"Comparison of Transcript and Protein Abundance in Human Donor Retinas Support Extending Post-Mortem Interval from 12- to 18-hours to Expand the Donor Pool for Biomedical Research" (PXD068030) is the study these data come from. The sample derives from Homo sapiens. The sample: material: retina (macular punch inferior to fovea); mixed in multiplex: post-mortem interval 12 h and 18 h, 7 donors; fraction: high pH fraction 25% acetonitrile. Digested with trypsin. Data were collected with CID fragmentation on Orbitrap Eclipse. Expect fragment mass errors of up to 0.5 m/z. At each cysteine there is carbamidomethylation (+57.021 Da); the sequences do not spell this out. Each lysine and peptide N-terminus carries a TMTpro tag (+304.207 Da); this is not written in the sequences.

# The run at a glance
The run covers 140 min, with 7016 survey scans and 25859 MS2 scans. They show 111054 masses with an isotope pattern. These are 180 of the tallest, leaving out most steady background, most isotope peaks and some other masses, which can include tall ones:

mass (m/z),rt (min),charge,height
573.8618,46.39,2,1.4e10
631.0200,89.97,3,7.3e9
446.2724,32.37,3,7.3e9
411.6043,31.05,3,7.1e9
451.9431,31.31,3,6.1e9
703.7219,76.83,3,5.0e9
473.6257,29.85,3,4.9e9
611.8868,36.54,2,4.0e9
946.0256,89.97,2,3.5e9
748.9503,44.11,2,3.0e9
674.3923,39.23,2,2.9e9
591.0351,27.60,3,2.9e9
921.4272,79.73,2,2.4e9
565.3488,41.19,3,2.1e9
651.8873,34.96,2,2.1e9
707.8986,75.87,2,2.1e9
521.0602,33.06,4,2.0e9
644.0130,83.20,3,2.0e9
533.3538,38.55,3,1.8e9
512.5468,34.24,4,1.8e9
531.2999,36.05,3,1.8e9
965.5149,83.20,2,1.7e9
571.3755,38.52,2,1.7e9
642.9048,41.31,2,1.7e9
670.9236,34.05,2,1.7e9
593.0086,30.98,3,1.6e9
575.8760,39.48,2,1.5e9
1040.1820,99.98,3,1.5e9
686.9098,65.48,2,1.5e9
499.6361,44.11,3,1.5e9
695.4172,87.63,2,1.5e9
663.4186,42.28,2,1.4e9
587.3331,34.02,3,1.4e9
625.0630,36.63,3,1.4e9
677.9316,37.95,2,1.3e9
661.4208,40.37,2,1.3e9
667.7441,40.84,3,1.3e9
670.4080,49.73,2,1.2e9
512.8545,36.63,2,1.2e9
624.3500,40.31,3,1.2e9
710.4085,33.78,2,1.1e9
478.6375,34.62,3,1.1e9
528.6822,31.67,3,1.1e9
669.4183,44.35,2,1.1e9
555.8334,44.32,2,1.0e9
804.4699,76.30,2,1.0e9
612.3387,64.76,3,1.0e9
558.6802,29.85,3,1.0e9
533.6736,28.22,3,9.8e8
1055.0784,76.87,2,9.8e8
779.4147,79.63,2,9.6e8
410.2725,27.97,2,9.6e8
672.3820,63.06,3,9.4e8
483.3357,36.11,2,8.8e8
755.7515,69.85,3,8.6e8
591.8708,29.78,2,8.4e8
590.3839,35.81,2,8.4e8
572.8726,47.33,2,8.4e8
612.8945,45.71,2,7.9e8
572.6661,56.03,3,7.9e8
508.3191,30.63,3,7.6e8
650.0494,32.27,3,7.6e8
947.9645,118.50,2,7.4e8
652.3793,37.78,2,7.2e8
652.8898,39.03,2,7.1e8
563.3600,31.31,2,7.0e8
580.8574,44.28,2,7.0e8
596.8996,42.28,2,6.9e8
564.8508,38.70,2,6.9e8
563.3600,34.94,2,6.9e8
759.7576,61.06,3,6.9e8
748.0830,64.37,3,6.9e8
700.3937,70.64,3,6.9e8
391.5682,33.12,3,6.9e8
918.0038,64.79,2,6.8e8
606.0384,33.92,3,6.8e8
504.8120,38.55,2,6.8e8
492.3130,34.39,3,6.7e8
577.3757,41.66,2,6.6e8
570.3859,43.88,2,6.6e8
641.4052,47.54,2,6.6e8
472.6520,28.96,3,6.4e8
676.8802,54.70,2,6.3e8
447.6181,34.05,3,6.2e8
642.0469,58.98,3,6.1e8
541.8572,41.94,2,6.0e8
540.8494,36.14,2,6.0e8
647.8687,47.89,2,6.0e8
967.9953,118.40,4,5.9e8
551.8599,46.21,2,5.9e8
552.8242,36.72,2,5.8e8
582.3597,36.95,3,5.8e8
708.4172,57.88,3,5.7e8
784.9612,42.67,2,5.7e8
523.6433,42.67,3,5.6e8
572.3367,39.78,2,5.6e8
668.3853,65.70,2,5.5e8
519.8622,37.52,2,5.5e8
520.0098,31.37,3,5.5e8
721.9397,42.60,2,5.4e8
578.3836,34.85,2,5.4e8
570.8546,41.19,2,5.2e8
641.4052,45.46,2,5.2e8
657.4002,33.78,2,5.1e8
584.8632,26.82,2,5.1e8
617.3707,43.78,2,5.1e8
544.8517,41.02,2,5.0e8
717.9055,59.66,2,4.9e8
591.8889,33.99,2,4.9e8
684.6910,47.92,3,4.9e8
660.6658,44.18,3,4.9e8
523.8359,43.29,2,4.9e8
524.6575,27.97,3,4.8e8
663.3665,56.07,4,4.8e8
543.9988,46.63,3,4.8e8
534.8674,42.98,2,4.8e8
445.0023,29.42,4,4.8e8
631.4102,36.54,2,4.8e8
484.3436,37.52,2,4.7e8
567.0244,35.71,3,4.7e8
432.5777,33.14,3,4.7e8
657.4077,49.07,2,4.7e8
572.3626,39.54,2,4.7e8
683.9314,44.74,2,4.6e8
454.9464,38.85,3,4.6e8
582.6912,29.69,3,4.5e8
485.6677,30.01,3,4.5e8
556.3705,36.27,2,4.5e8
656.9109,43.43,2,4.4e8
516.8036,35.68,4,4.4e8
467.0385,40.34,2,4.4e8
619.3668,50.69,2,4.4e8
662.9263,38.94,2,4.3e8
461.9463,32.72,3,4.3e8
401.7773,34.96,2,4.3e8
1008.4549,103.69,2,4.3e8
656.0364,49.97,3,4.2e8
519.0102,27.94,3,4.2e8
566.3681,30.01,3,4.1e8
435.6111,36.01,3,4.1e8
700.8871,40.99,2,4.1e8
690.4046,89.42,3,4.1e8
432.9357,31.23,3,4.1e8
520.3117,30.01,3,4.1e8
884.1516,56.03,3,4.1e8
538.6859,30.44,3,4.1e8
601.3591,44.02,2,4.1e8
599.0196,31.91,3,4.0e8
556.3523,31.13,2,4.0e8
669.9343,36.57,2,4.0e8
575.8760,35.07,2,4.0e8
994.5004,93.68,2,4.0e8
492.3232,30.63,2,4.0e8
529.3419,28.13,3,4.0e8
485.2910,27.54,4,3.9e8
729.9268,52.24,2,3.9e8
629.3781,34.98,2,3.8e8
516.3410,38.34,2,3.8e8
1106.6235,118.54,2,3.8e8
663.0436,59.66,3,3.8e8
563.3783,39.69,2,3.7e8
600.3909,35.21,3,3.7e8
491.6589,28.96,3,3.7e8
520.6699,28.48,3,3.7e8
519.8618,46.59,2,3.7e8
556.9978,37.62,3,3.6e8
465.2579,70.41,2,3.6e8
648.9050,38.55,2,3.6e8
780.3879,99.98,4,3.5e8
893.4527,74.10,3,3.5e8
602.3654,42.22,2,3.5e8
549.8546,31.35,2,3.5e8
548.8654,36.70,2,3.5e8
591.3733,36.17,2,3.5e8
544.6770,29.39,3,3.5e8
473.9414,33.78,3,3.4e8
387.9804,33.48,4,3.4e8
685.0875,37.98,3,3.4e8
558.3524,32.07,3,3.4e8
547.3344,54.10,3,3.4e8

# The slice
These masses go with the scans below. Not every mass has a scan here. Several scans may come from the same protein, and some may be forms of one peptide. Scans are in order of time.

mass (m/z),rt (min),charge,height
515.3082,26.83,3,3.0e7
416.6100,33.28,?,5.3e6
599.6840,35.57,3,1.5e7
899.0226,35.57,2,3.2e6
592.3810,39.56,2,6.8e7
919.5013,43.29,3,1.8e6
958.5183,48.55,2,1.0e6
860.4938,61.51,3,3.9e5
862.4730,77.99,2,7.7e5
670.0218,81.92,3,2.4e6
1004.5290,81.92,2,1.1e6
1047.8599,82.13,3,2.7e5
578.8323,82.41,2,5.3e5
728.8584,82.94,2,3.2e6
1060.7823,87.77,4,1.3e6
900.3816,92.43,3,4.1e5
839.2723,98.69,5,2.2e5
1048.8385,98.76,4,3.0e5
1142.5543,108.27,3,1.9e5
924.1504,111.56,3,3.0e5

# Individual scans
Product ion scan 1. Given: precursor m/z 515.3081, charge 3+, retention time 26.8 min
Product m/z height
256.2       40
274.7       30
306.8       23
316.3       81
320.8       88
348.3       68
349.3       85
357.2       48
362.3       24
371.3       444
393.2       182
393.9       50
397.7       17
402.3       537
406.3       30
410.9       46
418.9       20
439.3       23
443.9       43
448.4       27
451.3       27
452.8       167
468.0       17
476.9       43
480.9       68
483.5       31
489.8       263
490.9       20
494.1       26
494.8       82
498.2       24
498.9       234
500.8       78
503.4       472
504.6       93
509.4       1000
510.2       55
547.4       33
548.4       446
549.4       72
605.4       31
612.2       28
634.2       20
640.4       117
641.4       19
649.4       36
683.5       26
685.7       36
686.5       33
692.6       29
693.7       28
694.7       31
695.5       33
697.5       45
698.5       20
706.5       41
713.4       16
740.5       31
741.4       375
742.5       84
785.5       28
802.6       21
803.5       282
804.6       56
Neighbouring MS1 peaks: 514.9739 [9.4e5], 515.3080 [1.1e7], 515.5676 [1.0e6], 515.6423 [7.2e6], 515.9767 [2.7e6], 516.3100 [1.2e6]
Ion assignments:
451.3	y1+ +K
548.4	y2+ +P
649.4	y3+ +T
706.5	y4+ +G
803.5	y5+ +P
402.3	y5++
452.8	y6++ +T
406.3	b1+ +T
503.4	b2+ +P
640.4	b3+ +H
320.8	b3++
741.4	b4+ +T
371.3	b4++
498.9	b7++ +PGT
547.4	b8++ +P
393.2	y5-H2O++
489.8	b7-H2O++
509.4	parent-H2O+++
504.6	b2+ isotope
549.4	y2+ isotope
641.4	b3+ isotope
742.5	b4+ isotope
804.6	y5+ isotope
Possible identities:
1. TPHTPGTPK (0.99)
Protein: Microtubule-associated protein 2 (MAP2, P11137)

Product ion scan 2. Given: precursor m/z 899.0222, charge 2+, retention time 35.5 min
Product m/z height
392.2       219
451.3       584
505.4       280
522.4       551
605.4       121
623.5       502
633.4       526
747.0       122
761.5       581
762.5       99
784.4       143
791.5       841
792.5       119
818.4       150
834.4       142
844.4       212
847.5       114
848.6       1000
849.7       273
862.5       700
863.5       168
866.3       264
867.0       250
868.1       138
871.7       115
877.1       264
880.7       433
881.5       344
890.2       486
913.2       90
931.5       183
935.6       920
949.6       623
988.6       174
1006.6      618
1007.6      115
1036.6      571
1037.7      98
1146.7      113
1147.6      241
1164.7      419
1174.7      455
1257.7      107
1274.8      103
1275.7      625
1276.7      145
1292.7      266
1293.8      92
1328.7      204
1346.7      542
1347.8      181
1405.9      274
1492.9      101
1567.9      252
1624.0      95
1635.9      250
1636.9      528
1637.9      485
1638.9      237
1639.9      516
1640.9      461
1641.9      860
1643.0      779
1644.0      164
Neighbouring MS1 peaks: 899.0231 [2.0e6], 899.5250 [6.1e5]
Ion assignments:
451.3	y1+ +K
522.4	y2+ +A
623.5	y3+ +T
791.5	y5+ +PA
848.6	y6+ +G
935.6	y7+ +S
1036.6	y8+ +T
1164.7	y9+ +Q
1292.7	y10+ +Q
1405.9	y11+ +L
392.2	b1+ +S
505.4	b2+ +L
633.4	b3+ +Q
761.5	b4+ +Q
862.5	b5+ +T
949.6	b6+ +S
1006.6	b7+ +G
1174.7	b9+ +PA
1275.7	b10+ +T
1346.7	b11+ +A
1147.6	y9-NH3+
1274.8	y10-H2O+
931.5	b6-H2O+
988.6	b7-H2O+
1257.7	b10-H2O+
1328.7	b11-H2O+
605.4	a3+ or y3-H2O+
1146.7	y9-H2O+ or a9+
890.2	parent-H2O++
762.5	b4+ isotope
792.5	y5+ isotope
849.7	y6+ isotope
863.5	b5+ isotope
1007.6	b7+ isotope
1037.7	y8+ isotope
1276.7	b10+ isotope
1293.8	y10+ isotope
1347.8	b11+ isotope
Possible identities:
1. SLQQTSGPATAK (0.99)
Protein: Microtubule-associated protein 2 (MAP2, P11137)

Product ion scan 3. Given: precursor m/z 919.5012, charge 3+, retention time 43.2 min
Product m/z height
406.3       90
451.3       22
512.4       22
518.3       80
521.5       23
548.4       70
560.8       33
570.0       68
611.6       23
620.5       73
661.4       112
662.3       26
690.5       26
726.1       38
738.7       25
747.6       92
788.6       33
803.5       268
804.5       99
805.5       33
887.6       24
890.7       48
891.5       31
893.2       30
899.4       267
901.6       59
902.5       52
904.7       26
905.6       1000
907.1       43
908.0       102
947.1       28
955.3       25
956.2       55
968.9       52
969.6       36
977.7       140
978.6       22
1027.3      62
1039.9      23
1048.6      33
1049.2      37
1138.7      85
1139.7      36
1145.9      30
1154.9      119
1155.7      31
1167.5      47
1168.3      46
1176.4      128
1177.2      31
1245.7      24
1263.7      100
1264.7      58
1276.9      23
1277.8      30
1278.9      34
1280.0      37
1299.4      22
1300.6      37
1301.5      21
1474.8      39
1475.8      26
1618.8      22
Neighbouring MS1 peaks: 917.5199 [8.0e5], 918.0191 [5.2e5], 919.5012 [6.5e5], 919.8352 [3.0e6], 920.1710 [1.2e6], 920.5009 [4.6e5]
Relative to scan 1, the neutral mass is about 1212.58 Da heavier. The peaks in common include scan 1's b1+, y1+, y2+ and y5+. Moved by the same mass, divided by the ion's charge: scan 1's b4++ to 977.7 (b16++ here).
Ion assignments:
451.3	y1+ +K
548.4	y2+ +P
803.5	y5+ +PGT
904.7	y6+ +T
521.5	y7++ +H
1138.7	y8+ +P
570.0	y8++
620.5	y9++ +T
747.6	y11++ +PR(+0.98)
1048.6	y17++
1176.4	y20++ +PGT
406.3	b1+ +T
661.4	b4+ +PGT
1263.7	b10+
1618.8	b13+ +PR(+0.98)T
977.7	b16++ +PHT
887.6	y6-NH3+
1245.7	b10-H2O+
662.3	b4+ isotope
804.5	y5+ isotope
1139.7	y8+ isotope
1264.7	b10+ isotope
Possible identities:
1. TPGTPGTPSYPR(+0.98)TPHTPGTPK (0.90)
Protein: Microtubule-associated protein 2 (MAP2, P11137)

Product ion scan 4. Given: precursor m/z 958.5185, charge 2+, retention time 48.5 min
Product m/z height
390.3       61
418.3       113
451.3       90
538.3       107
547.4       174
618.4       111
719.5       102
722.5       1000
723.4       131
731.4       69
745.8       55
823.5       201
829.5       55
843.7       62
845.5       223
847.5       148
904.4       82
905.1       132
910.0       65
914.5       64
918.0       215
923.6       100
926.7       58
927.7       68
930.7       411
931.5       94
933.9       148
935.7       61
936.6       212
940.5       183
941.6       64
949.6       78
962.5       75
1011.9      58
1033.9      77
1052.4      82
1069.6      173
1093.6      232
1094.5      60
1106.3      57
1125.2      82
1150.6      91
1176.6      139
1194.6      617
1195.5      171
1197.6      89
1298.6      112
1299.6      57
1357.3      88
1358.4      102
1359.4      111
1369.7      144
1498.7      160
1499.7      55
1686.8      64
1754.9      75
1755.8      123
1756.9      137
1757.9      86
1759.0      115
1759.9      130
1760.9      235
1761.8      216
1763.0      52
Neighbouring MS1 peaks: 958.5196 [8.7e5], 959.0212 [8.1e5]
Ion assignments:
451.3	y1+ +K
538.3	y2+ +S
722.5	y4+ +PS
823.5	y5+ +T
1069.6	y7+ +DM
1197.6	y8+ +Q
1298.6	y9+ +T
1369.7	y10+ +A
1498.7	y11+ +E
418.3	b1+ +L
547.4	b2+ +E
618.4	b3+ +A
719.5	b4+ +T
847.5	b5+ +Q
962.5	b6+ +D
1093.6	b7+ +M
1194.6	b8+ +T
936.6	y6-H2O+
829.5	b5-H2O+
1176.6	b8-H2O+
390.3	a1+
949.6	parent-H2O++
723.4	y4+ isotope
1094.5	b7+ isotope
1195.5	b8+ isotope
1299.6	y9+ isotope
1499.7	y11+ isotope
Possible identities:
1. LEATQDMTPSSK (0.99)
Protein: Microtubule-associated protein 2 (MAP2, P11137)

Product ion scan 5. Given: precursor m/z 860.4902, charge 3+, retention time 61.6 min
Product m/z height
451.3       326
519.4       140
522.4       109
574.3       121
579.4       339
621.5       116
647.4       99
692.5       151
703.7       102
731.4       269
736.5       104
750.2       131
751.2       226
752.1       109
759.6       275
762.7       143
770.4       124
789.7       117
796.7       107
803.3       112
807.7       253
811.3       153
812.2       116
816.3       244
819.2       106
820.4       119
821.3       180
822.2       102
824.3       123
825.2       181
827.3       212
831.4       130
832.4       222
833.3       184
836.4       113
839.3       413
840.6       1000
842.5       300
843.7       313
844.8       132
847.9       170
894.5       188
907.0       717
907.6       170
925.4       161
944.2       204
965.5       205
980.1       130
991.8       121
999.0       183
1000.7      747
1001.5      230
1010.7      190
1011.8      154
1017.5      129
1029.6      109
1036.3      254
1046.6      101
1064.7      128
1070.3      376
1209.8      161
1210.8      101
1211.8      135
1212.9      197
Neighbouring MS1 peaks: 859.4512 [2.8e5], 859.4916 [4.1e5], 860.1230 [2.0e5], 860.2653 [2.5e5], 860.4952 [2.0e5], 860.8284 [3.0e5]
Ion assignments: no assignments
Possible identities: no peptide assigned

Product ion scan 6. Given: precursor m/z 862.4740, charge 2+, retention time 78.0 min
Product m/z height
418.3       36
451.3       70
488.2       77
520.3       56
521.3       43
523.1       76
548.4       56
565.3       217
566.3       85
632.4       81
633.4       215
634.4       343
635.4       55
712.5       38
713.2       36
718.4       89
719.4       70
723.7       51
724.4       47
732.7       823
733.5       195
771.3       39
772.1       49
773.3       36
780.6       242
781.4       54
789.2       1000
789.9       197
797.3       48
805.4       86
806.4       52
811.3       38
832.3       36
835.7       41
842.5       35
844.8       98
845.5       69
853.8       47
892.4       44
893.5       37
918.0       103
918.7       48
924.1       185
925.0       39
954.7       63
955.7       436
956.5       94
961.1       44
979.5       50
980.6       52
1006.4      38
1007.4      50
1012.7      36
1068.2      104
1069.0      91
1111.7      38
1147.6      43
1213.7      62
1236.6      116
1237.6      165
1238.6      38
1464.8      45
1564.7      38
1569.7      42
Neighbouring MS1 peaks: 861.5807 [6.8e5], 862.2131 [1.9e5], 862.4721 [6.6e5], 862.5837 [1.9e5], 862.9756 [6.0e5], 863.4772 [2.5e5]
Ion assignments:
488.2	y4+
832.3	y8+
1006.4	y10+ +SS
418.3	b1+ +L
718.4	b4+ +SNV
805.4	b5+ +S
892.4	b6+ +S
979.5	b7+ +S
1236.6	b10+ +GSI
806.4	b5+ isotope
Possible identities:
1. LSNVSSSGSINLLE (0.75)
Protein: Microtubule-associated protein 2 (MAP2, P11137), if the peptide is right

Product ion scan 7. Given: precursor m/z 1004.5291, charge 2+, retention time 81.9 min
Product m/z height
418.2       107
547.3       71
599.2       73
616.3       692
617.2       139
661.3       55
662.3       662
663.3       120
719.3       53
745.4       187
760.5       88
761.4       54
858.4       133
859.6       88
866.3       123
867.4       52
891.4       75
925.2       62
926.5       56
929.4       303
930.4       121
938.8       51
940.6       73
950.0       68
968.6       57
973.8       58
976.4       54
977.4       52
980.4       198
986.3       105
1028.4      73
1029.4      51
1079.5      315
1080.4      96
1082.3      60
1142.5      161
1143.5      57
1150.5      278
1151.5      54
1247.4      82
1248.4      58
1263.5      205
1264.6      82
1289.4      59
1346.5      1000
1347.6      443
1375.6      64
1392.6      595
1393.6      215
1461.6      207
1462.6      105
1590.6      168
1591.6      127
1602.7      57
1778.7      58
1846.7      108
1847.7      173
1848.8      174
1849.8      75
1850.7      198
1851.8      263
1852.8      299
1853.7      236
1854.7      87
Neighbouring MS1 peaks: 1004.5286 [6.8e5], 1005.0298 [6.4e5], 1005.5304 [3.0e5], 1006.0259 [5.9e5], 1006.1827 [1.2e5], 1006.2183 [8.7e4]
Ion assignments:
616.3	y5+
745.4	y6+ +E
858.4	y7+ +L
929.4	y8+ +A
1028.4	y9+ +V
1142.5	y10+ +N
1346.5	y12+ +GF
1461.6	y13+ +D
1590.6	y14+ +E
418.2	b1+ +L
547.3	b2+ +E
662.3	b3+ +D
719.3	b4+ +G
866.3	b5+ +F
980.4	b6+ +N
1079.5	b7+ +V
1150.5	b8+ +A
1263.5	b9+ +L
1392.6	b10+ +E
1602.7	b12+ +PL
599.2	y5-NH3+
1375.6	b10-NH3+
617.2	y5+ isotope
663.3	b3+ isotope
867.4	b5+ isotope
930.4	y8+ isotope
1029.4	y9+ isotope
1080.4	b7+ isotope
1143.5	y10+ isotope
1151.5	b8+ isotope
1264.6	b9+ isotope
1347.6	y12+ isotope
1393.6	b10+ isotope
1462.6	y13+ isotope
1591.6	y14+ isotope
Possible identities:
1. LEDGFNVALEPLACR (0.99)
Protein: Cytosolic endo-beta-N-acetylglucosaminidase (ENGASE, Q8NFI3)

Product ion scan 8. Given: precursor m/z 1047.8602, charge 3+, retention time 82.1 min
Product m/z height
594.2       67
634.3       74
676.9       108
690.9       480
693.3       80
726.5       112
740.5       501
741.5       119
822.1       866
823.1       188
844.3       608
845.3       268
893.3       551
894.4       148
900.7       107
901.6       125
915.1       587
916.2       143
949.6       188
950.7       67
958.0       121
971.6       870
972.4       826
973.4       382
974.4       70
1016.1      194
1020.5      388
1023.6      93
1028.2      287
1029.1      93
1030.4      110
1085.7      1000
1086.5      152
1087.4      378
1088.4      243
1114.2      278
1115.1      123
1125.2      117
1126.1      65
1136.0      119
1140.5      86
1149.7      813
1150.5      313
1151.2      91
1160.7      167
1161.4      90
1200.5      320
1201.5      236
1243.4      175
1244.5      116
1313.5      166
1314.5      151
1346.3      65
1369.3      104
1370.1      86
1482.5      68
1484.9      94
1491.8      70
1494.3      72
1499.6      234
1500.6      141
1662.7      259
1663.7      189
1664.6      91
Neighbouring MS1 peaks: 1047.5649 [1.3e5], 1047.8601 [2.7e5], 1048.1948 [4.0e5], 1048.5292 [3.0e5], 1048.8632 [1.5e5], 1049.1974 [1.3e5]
Ion assignments:
844.3	y7+
972.4	y9+ +GA
1087.4	y10+ +D
1200.5	y11+ +L
1313.5	y12+ +L
1499.6	y13+ +W
1662.7	y14+ +Y
1125.2	y20++
1160.7	y21++ +A
594.2	b2+ +CE
693.3	b3+ +V
893.3	b5+ +EA
1243.4	b9+
690.9	b10++ +H
740.5	b11++ +V
822.1	b12++ +Y
915.1	b13++ +W
971.6	b14++ +L
1028.2	b15++ +L
1085.7	b16++ +D
1114.2	b17++ +G
1149.7	b18++ +A
1369.3	b22++
1140.5	b18-H2O++
845.3	y7+ isotope
894.4	b5+ isotope
973.4	y9+ isotope
1088.4	y10+ isotope
1201.5	y11+ isotope
1244.5	b9+ isotope
1314.5	y12+ isotope
1500.6	y13+ isotope
1663.7	y14+ isotope
Possible identities:
1. CEVEAPGPVHVYWLLDGAPVQDTER (0.99)
Protein: Inactive tyrosine-protein kinase 7 (PTK7, Q13308)

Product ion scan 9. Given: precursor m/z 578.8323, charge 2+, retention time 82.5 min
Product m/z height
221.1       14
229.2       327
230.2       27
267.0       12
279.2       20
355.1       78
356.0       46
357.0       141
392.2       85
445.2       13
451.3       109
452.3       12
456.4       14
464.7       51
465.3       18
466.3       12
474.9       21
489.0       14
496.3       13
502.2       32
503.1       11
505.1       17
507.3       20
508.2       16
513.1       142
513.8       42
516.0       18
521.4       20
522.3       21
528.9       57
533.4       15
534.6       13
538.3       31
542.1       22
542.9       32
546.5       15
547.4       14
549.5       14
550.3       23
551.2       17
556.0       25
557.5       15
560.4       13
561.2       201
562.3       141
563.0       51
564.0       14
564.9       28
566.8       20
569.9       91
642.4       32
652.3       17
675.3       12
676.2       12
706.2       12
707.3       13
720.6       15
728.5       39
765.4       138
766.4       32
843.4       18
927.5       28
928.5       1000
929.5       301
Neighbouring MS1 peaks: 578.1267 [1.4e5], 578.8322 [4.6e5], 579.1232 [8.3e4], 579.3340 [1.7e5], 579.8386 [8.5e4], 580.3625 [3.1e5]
Ion assignments:
229.2	y2+ +PL
928.5	b5+
392.2	y3+ or b1+
765.4	y6+ or b4+
569.9	parent-H2O++
929.5	b5+ isotope
Possible identities:
1. SPYLYPL (0.85)
Protein: Rab GDP dissociation inhibitor alpha (GDI1, P31150) (or a close relative)

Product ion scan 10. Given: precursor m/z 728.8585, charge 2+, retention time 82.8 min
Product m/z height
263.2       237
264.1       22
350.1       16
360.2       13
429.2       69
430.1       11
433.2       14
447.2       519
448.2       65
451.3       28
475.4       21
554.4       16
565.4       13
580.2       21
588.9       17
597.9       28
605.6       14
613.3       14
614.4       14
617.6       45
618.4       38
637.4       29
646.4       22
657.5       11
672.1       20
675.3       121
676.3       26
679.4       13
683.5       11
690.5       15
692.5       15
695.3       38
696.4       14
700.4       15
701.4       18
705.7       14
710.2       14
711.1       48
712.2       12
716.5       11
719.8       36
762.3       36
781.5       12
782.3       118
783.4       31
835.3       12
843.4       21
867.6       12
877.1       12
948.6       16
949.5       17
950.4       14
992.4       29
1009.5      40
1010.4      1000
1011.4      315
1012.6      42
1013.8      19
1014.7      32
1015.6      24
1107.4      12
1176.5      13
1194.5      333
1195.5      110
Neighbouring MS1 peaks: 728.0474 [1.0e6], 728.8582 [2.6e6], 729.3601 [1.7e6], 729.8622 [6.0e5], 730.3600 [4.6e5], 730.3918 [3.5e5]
Ion assignments:
263.2	y2+ +PF
447.2	y4+ +PS
675.3	y6+ +PM
762.3	y7+ +S
580.2	b2+ +QF
695.3	b3+ +D
782.3	b4+ +S
1010.4	b6+ +PM
1194.5	b8+ +PS
429.2	y4-H2O+
992.4	b6-H2O+
719.8	parent-H2O++
430.1	y4-H2O+ isotope
448.2	y4+ isotope
676.3	y6+ isotope
696.4	b3+ isotope
783.4	b4+ isotope
1011.4	b6+ isotope
1195.5	b8+ isotope
Possible identities:
1. QFDSPMPSPF (0.99)
Protein: Microtubule-associated protein 2 (MAP2, P11137)

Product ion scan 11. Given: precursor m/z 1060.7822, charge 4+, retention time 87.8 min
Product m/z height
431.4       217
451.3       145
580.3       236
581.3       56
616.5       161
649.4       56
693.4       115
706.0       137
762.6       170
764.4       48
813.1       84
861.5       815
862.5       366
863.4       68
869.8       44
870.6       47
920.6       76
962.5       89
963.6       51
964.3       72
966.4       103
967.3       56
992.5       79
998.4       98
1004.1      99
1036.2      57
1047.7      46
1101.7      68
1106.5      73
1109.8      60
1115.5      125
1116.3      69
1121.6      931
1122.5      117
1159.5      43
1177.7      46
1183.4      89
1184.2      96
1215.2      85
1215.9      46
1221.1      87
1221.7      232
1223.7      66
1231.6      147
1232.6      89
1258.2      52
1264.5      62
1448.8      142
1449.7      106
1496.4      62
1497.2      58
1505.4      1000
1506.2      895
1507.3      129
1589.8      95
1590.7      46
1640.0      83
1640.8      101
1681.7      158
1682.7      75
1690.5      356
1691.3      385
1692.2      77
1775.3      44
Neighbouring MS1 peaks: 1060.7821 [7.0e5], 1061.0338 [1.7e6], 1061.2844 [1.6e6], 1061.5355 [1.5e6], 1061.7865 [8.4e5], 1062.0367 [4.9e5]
Ion assignments:
451.3	y1+ +K
580.3	y2+ +E
693.4	y3+ +L
764.4	y4+ +A
861.5	y5+ +P
431.4	y5++
1231.6	y9+
616.5	y9++
649.4	b10++
706.0	b11++ +I
762.6	b12++ +L
813.1	b13++ +T
920.6	b15++ +NT
992.5	b17++ +SG
1036.2	b18++ +S
1101.7	b19++ +M
1159.5	b20++ +D
1223.7	b21++ +E
1448.8	b25++
1505.4	b26++ +L
1640.0	b29++ +PAT
1690.5	b30++ +T
962.5	y6+ or y15++
1681.7	b30-NH3++ or b30-H2O++
581.3	y2+ isotope
862.5	y5+ isotope
1232.6	y9+ isotope
Possible identities:
1. GHDLSPLASDILTNTSGSMDEGDDYLPATTPALEK (0.99)
Protein: Microtubule-associated protein 2 (MAP2, P11137)

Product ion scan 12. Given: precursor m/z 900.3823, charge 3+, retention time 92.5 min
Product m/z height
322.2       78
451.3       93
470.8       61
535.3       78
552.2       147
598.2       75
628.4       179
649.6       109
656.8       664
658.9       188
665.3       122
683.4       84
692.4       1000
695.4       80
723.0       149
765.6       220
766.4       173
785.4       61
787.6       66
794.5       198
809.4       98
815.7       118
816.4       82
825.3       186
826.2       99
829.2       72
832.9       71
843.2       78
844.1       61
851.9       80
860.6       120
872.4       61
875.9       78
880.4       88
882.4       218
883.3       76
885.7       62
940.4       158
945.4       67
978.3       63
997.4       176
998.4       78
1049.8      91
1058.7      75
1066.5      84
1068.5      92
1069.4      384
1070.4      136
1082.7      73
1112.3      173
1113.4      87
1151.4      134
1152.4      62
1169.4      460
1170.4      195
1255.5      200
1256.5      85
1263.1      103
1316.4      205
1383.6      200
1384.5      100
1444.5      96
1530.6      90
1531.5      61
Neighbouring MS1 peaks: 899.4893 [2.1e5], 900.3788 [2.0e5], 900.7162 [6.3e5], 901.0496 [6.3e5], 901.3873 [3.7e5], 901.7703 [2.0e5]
Ion assignments:
322.2	y2+ +FR
552.2	y4+ +DD
665.3	y5+ +L
825.3	y6+ +C
882.4	y7+ +G
997.4	y8+ +N(+0.98)
1112.3	y9+ +D
1169.4	y10+ +G
1316.4	y11+ +F
658.9	y11++
1444.5	y13+ +GA
723.0	y13++
815.7	y14++ +W
880.4	y15++ +E
695.4	b3+ +MCV
809.4	b4+ +N
940.4	b5+ +M
470.8	b5++
1069.4	b6+ +E
1255.5	b7+ +W
628.4	b7++
656.8	b8++ +G
1383.6	b9+ +A
692.4	b9++
1530.6	b10+ +F
794.5	b11++ +G
851.9	b12++ +D
1263.1	b19++
1151.4	y10-H2O+
785.4	b11-H2O++
826.2	y6+ isotope
883.3	y7+ isotope
998.4	y8+ isotope
1070.4	b6+ isotope
1113.4	y9+ isotope
1170.4	y10+ isotope
1256.5	b7+ isotope
1384.5	b9+ isotope
1531.5	b10+ isotope
Possible identities:
1. MCVNMEWGAFGDN(+0.98)GCLDDFR (0.98)
Protein: Hexokinase-2 (HK2, P52789)

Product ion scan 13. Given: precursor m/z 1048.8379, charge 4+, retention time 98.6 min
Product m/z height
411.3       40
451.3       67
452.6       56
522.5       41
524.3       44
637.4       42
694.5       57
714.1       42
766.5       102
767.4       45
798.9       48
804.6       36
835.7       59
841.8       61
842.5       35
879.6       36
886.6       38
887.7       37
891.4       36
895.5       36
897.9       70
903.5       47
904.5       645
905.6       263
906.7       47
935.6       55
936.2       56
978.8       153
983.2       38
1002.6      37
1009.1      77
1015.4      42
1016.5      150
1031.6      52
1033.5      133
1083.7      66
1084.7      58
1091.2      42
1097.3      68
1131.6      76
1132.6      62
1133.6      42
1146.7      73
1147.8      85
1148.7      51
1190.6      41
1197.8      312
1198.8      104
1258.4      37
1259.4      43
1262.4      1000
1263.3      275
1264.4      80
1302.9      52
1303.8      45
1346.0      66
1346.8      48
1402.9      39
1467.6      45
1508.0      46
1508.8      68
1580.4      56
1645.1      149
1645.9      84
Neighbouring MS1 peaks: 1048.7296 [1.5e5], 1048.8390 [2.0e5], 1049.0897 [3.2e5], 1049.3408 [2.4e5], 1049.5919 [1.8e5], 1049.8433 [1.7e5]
Ion assignments:
451.3	y1+ +K
694.5	y3+ +DQ
904.5	y5+ +PI
1033.5	y6+ +E
1146.7	y7+ +L
835.7	y12++
1190.6	b9+
1508.0	b12+ +TTD
1083.7	b15++ +PEK
1147.8	b16++ +E
1262.4	b18++ +VE
1402.9	b21++ +PAL
1580.4	b24++ +ELL
1645.1	b25++ +E
1016.5	y6-NH3+
1197.8	b17++ or y27+++
905.6	y5+ isotope
Possible identities:
1. IAIASTTVETTDPEKEVEPALELLEPIDQK (0.90)
Protein: Rab GDP dissociation inhibitor alpha (GDI1, P31150)

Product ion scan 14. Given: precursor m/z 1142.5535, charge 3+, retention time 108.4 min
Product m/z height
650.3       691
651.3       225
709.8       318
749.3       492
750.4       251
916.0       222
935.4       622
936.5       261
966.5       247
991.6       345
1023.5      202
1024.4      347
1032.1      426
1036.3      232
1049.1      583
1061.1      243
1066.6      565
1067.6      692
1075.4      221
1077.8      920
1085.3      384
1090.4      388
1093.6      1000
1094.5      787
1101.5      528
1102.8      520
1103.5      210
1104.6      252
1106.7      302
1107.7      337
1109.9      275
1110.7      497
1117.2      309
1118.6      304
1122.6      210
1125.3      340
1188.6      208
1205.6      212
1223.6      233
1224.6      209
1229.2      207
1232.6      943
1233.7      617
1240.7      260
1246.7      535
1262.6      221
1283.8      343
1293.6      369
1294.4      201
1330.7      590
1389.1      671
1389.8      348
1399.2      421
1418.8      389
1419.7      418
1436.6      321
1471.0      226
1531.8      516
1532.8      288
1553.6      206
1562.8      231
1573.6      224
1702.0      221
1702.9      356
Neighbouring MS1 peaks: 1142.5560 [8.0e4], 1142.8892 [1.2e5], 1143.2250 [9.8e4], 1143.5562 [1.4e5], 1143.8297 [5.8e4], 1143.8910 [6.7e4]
Ion assignments:
650.3	y6+
749.3	y7+ +V
935.4	y8+ +W
1093.6	y10+ +GT
1293.6	y12+ +AE
1232.6	b9+
1418.8	b10+ +W
1531.8	b11+ +L
1702.0	b13+ +GL
1389.1	b23++
1075.4	y10-H2O+
1205.6	y11-NH3+
1101.5	b8-H2O+
651.3	y6+ isotope
750.4	y7+ isotope
936.5	y8+ isotope
1094.5	y10+ isotope
1233.7	b9+ isotope
1294.4	y12+ isotope
1419.7	b10+ isotope
1532.8	b11+ isotope
Possible identities:
1. QSVGNEAEIWLGLNDMAAEGTWVDMTGAR (0.90)
Protein: Tetranectin (CLEC3B, P05452)

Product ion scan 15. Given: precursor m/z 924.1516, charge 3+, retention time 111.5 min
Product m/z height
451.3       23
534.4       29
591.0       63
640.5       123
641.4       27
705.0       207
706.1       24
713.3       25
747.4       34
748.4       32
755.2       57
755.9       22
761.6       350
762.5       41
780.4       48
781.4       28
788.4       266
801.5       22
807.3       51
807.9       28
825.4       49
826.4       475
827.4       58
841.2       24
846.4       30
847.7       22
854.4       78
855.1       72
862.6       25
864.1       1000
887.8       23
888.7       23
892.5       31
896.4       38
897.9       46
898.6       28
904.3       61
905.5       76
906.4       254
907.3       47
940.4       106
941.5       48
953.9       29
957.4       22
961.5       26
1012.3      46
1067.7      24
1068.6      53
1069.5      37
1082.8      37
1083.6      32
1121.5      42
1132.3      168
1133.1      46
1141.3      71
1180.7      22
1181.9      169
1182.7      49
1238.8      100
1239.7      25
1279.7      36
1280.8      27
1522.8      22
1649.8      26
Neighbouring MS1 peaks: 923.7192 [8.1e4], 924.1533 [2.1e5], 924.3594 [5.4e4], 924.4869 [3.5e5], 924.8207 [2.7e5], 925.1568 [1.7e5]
Ion assignments:
864.1	y8+
961.5	y9+ +P
1121.5	y10+ +C
1067.7	b6+
1180.7	b7+ +L
1279.7	b8+ +V
640.5	b8++
705.0	b9++ +E
761.6	b10++ +I
1649.8	b11+ +Q
905.5	b12++ +C
1082.8	b15++ +PEQ
1132.3	b16++ +V
1181.9	b17++ +V
1238.8	b19++ +GG
846.4	y8-H2O+
1280.8	b8+ isotope
Possible identities:
1. LM(+15.99)EPIYLVEIQCPEQVVGGIY (0.80)
2. LMEP(+15.99)IYLVEIQCPEQVVGGIY (0.10)
The fragments leave the site open.
Protein: Elongation factor 2 (EEF2, P13639)

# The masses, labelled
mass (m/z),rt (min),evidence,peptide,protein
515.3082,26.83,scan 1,TPHTPGTPK,MAP2
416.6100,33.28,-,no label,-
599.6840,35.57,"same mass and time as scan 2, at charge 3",SLQQTSGPATAK,MAP2
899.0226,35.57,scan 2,SLQQTSGPATAK,MAP2
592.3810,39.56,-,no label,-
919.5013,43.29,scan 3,TPGTPGTPSYPR(+0.98)TPHTPGTPK,MAP2
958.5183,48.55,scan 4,LEATQDMTPSSK,MAP2
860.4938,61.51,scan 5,no label,-
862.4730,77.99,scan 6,LSNVSSSGSINLLE (uncertain),"MAP2, if the peptide is right"
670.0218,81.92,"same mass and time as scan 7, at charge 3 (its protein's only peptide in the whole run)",LEDGFNVALEPLACR,ENGASE (rests on one peptide)
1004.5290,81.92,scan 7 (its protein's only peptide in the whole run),LEDGFNVALEPLACR,ENGASE (rests on one peptide)
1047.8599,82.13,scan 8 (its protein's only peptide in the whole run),CEVEAPGPVHVYWLLDGAPVQDTER,PTK7 (rests on one peptide)
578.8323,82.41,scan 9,SPYLYPL,GDI1 (or a close relative)
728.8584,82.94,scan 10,QFDSPMPSPF,MAP2
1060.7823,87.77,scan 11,GHDLSPLASDILTNTSGSMDEGDDYLPATTPALEK,MAP2
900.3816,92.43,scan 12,MCVNMEWGAFGDN(+0.98)GCLDDFR,HK2
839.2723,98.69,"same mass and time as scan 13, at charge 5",IAIASTTVETTDPEKEVEPALELLEPIDQK,GDI1
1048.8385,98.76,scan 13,IAIASTTVETTDPEKEVEPALELLEPIDQK,GDI1
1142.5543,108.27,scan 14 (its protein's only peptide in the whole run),QSVGNEAEIWLGLNDMAAEGTWVDMTGAR,CLEC3B (rests on one peptide)
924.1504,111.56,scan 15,LM(+15.99)EPIYLVEIQCPEQVVGGIY (site uncertain),EEF2

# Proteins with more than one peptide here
- Scans 1, 2, 3, 4, 10 and 11: 6 peptides of Microtubule-associated protein 2 (MAP2, P11137). These scans cover residues 308-317, 352-363, 721-755, 1072-1083 and 1613-1633 of its 1827 residues. Scan 6 may belong here too.
- Scans 9 and 13: 2 peptides of Rab GDP dissociation inhibitor alpha (GDI1, P31150). These scans cover residues 222-228 and 350-379 of its 447 residues. 1 of the peptides could also come from a close relative.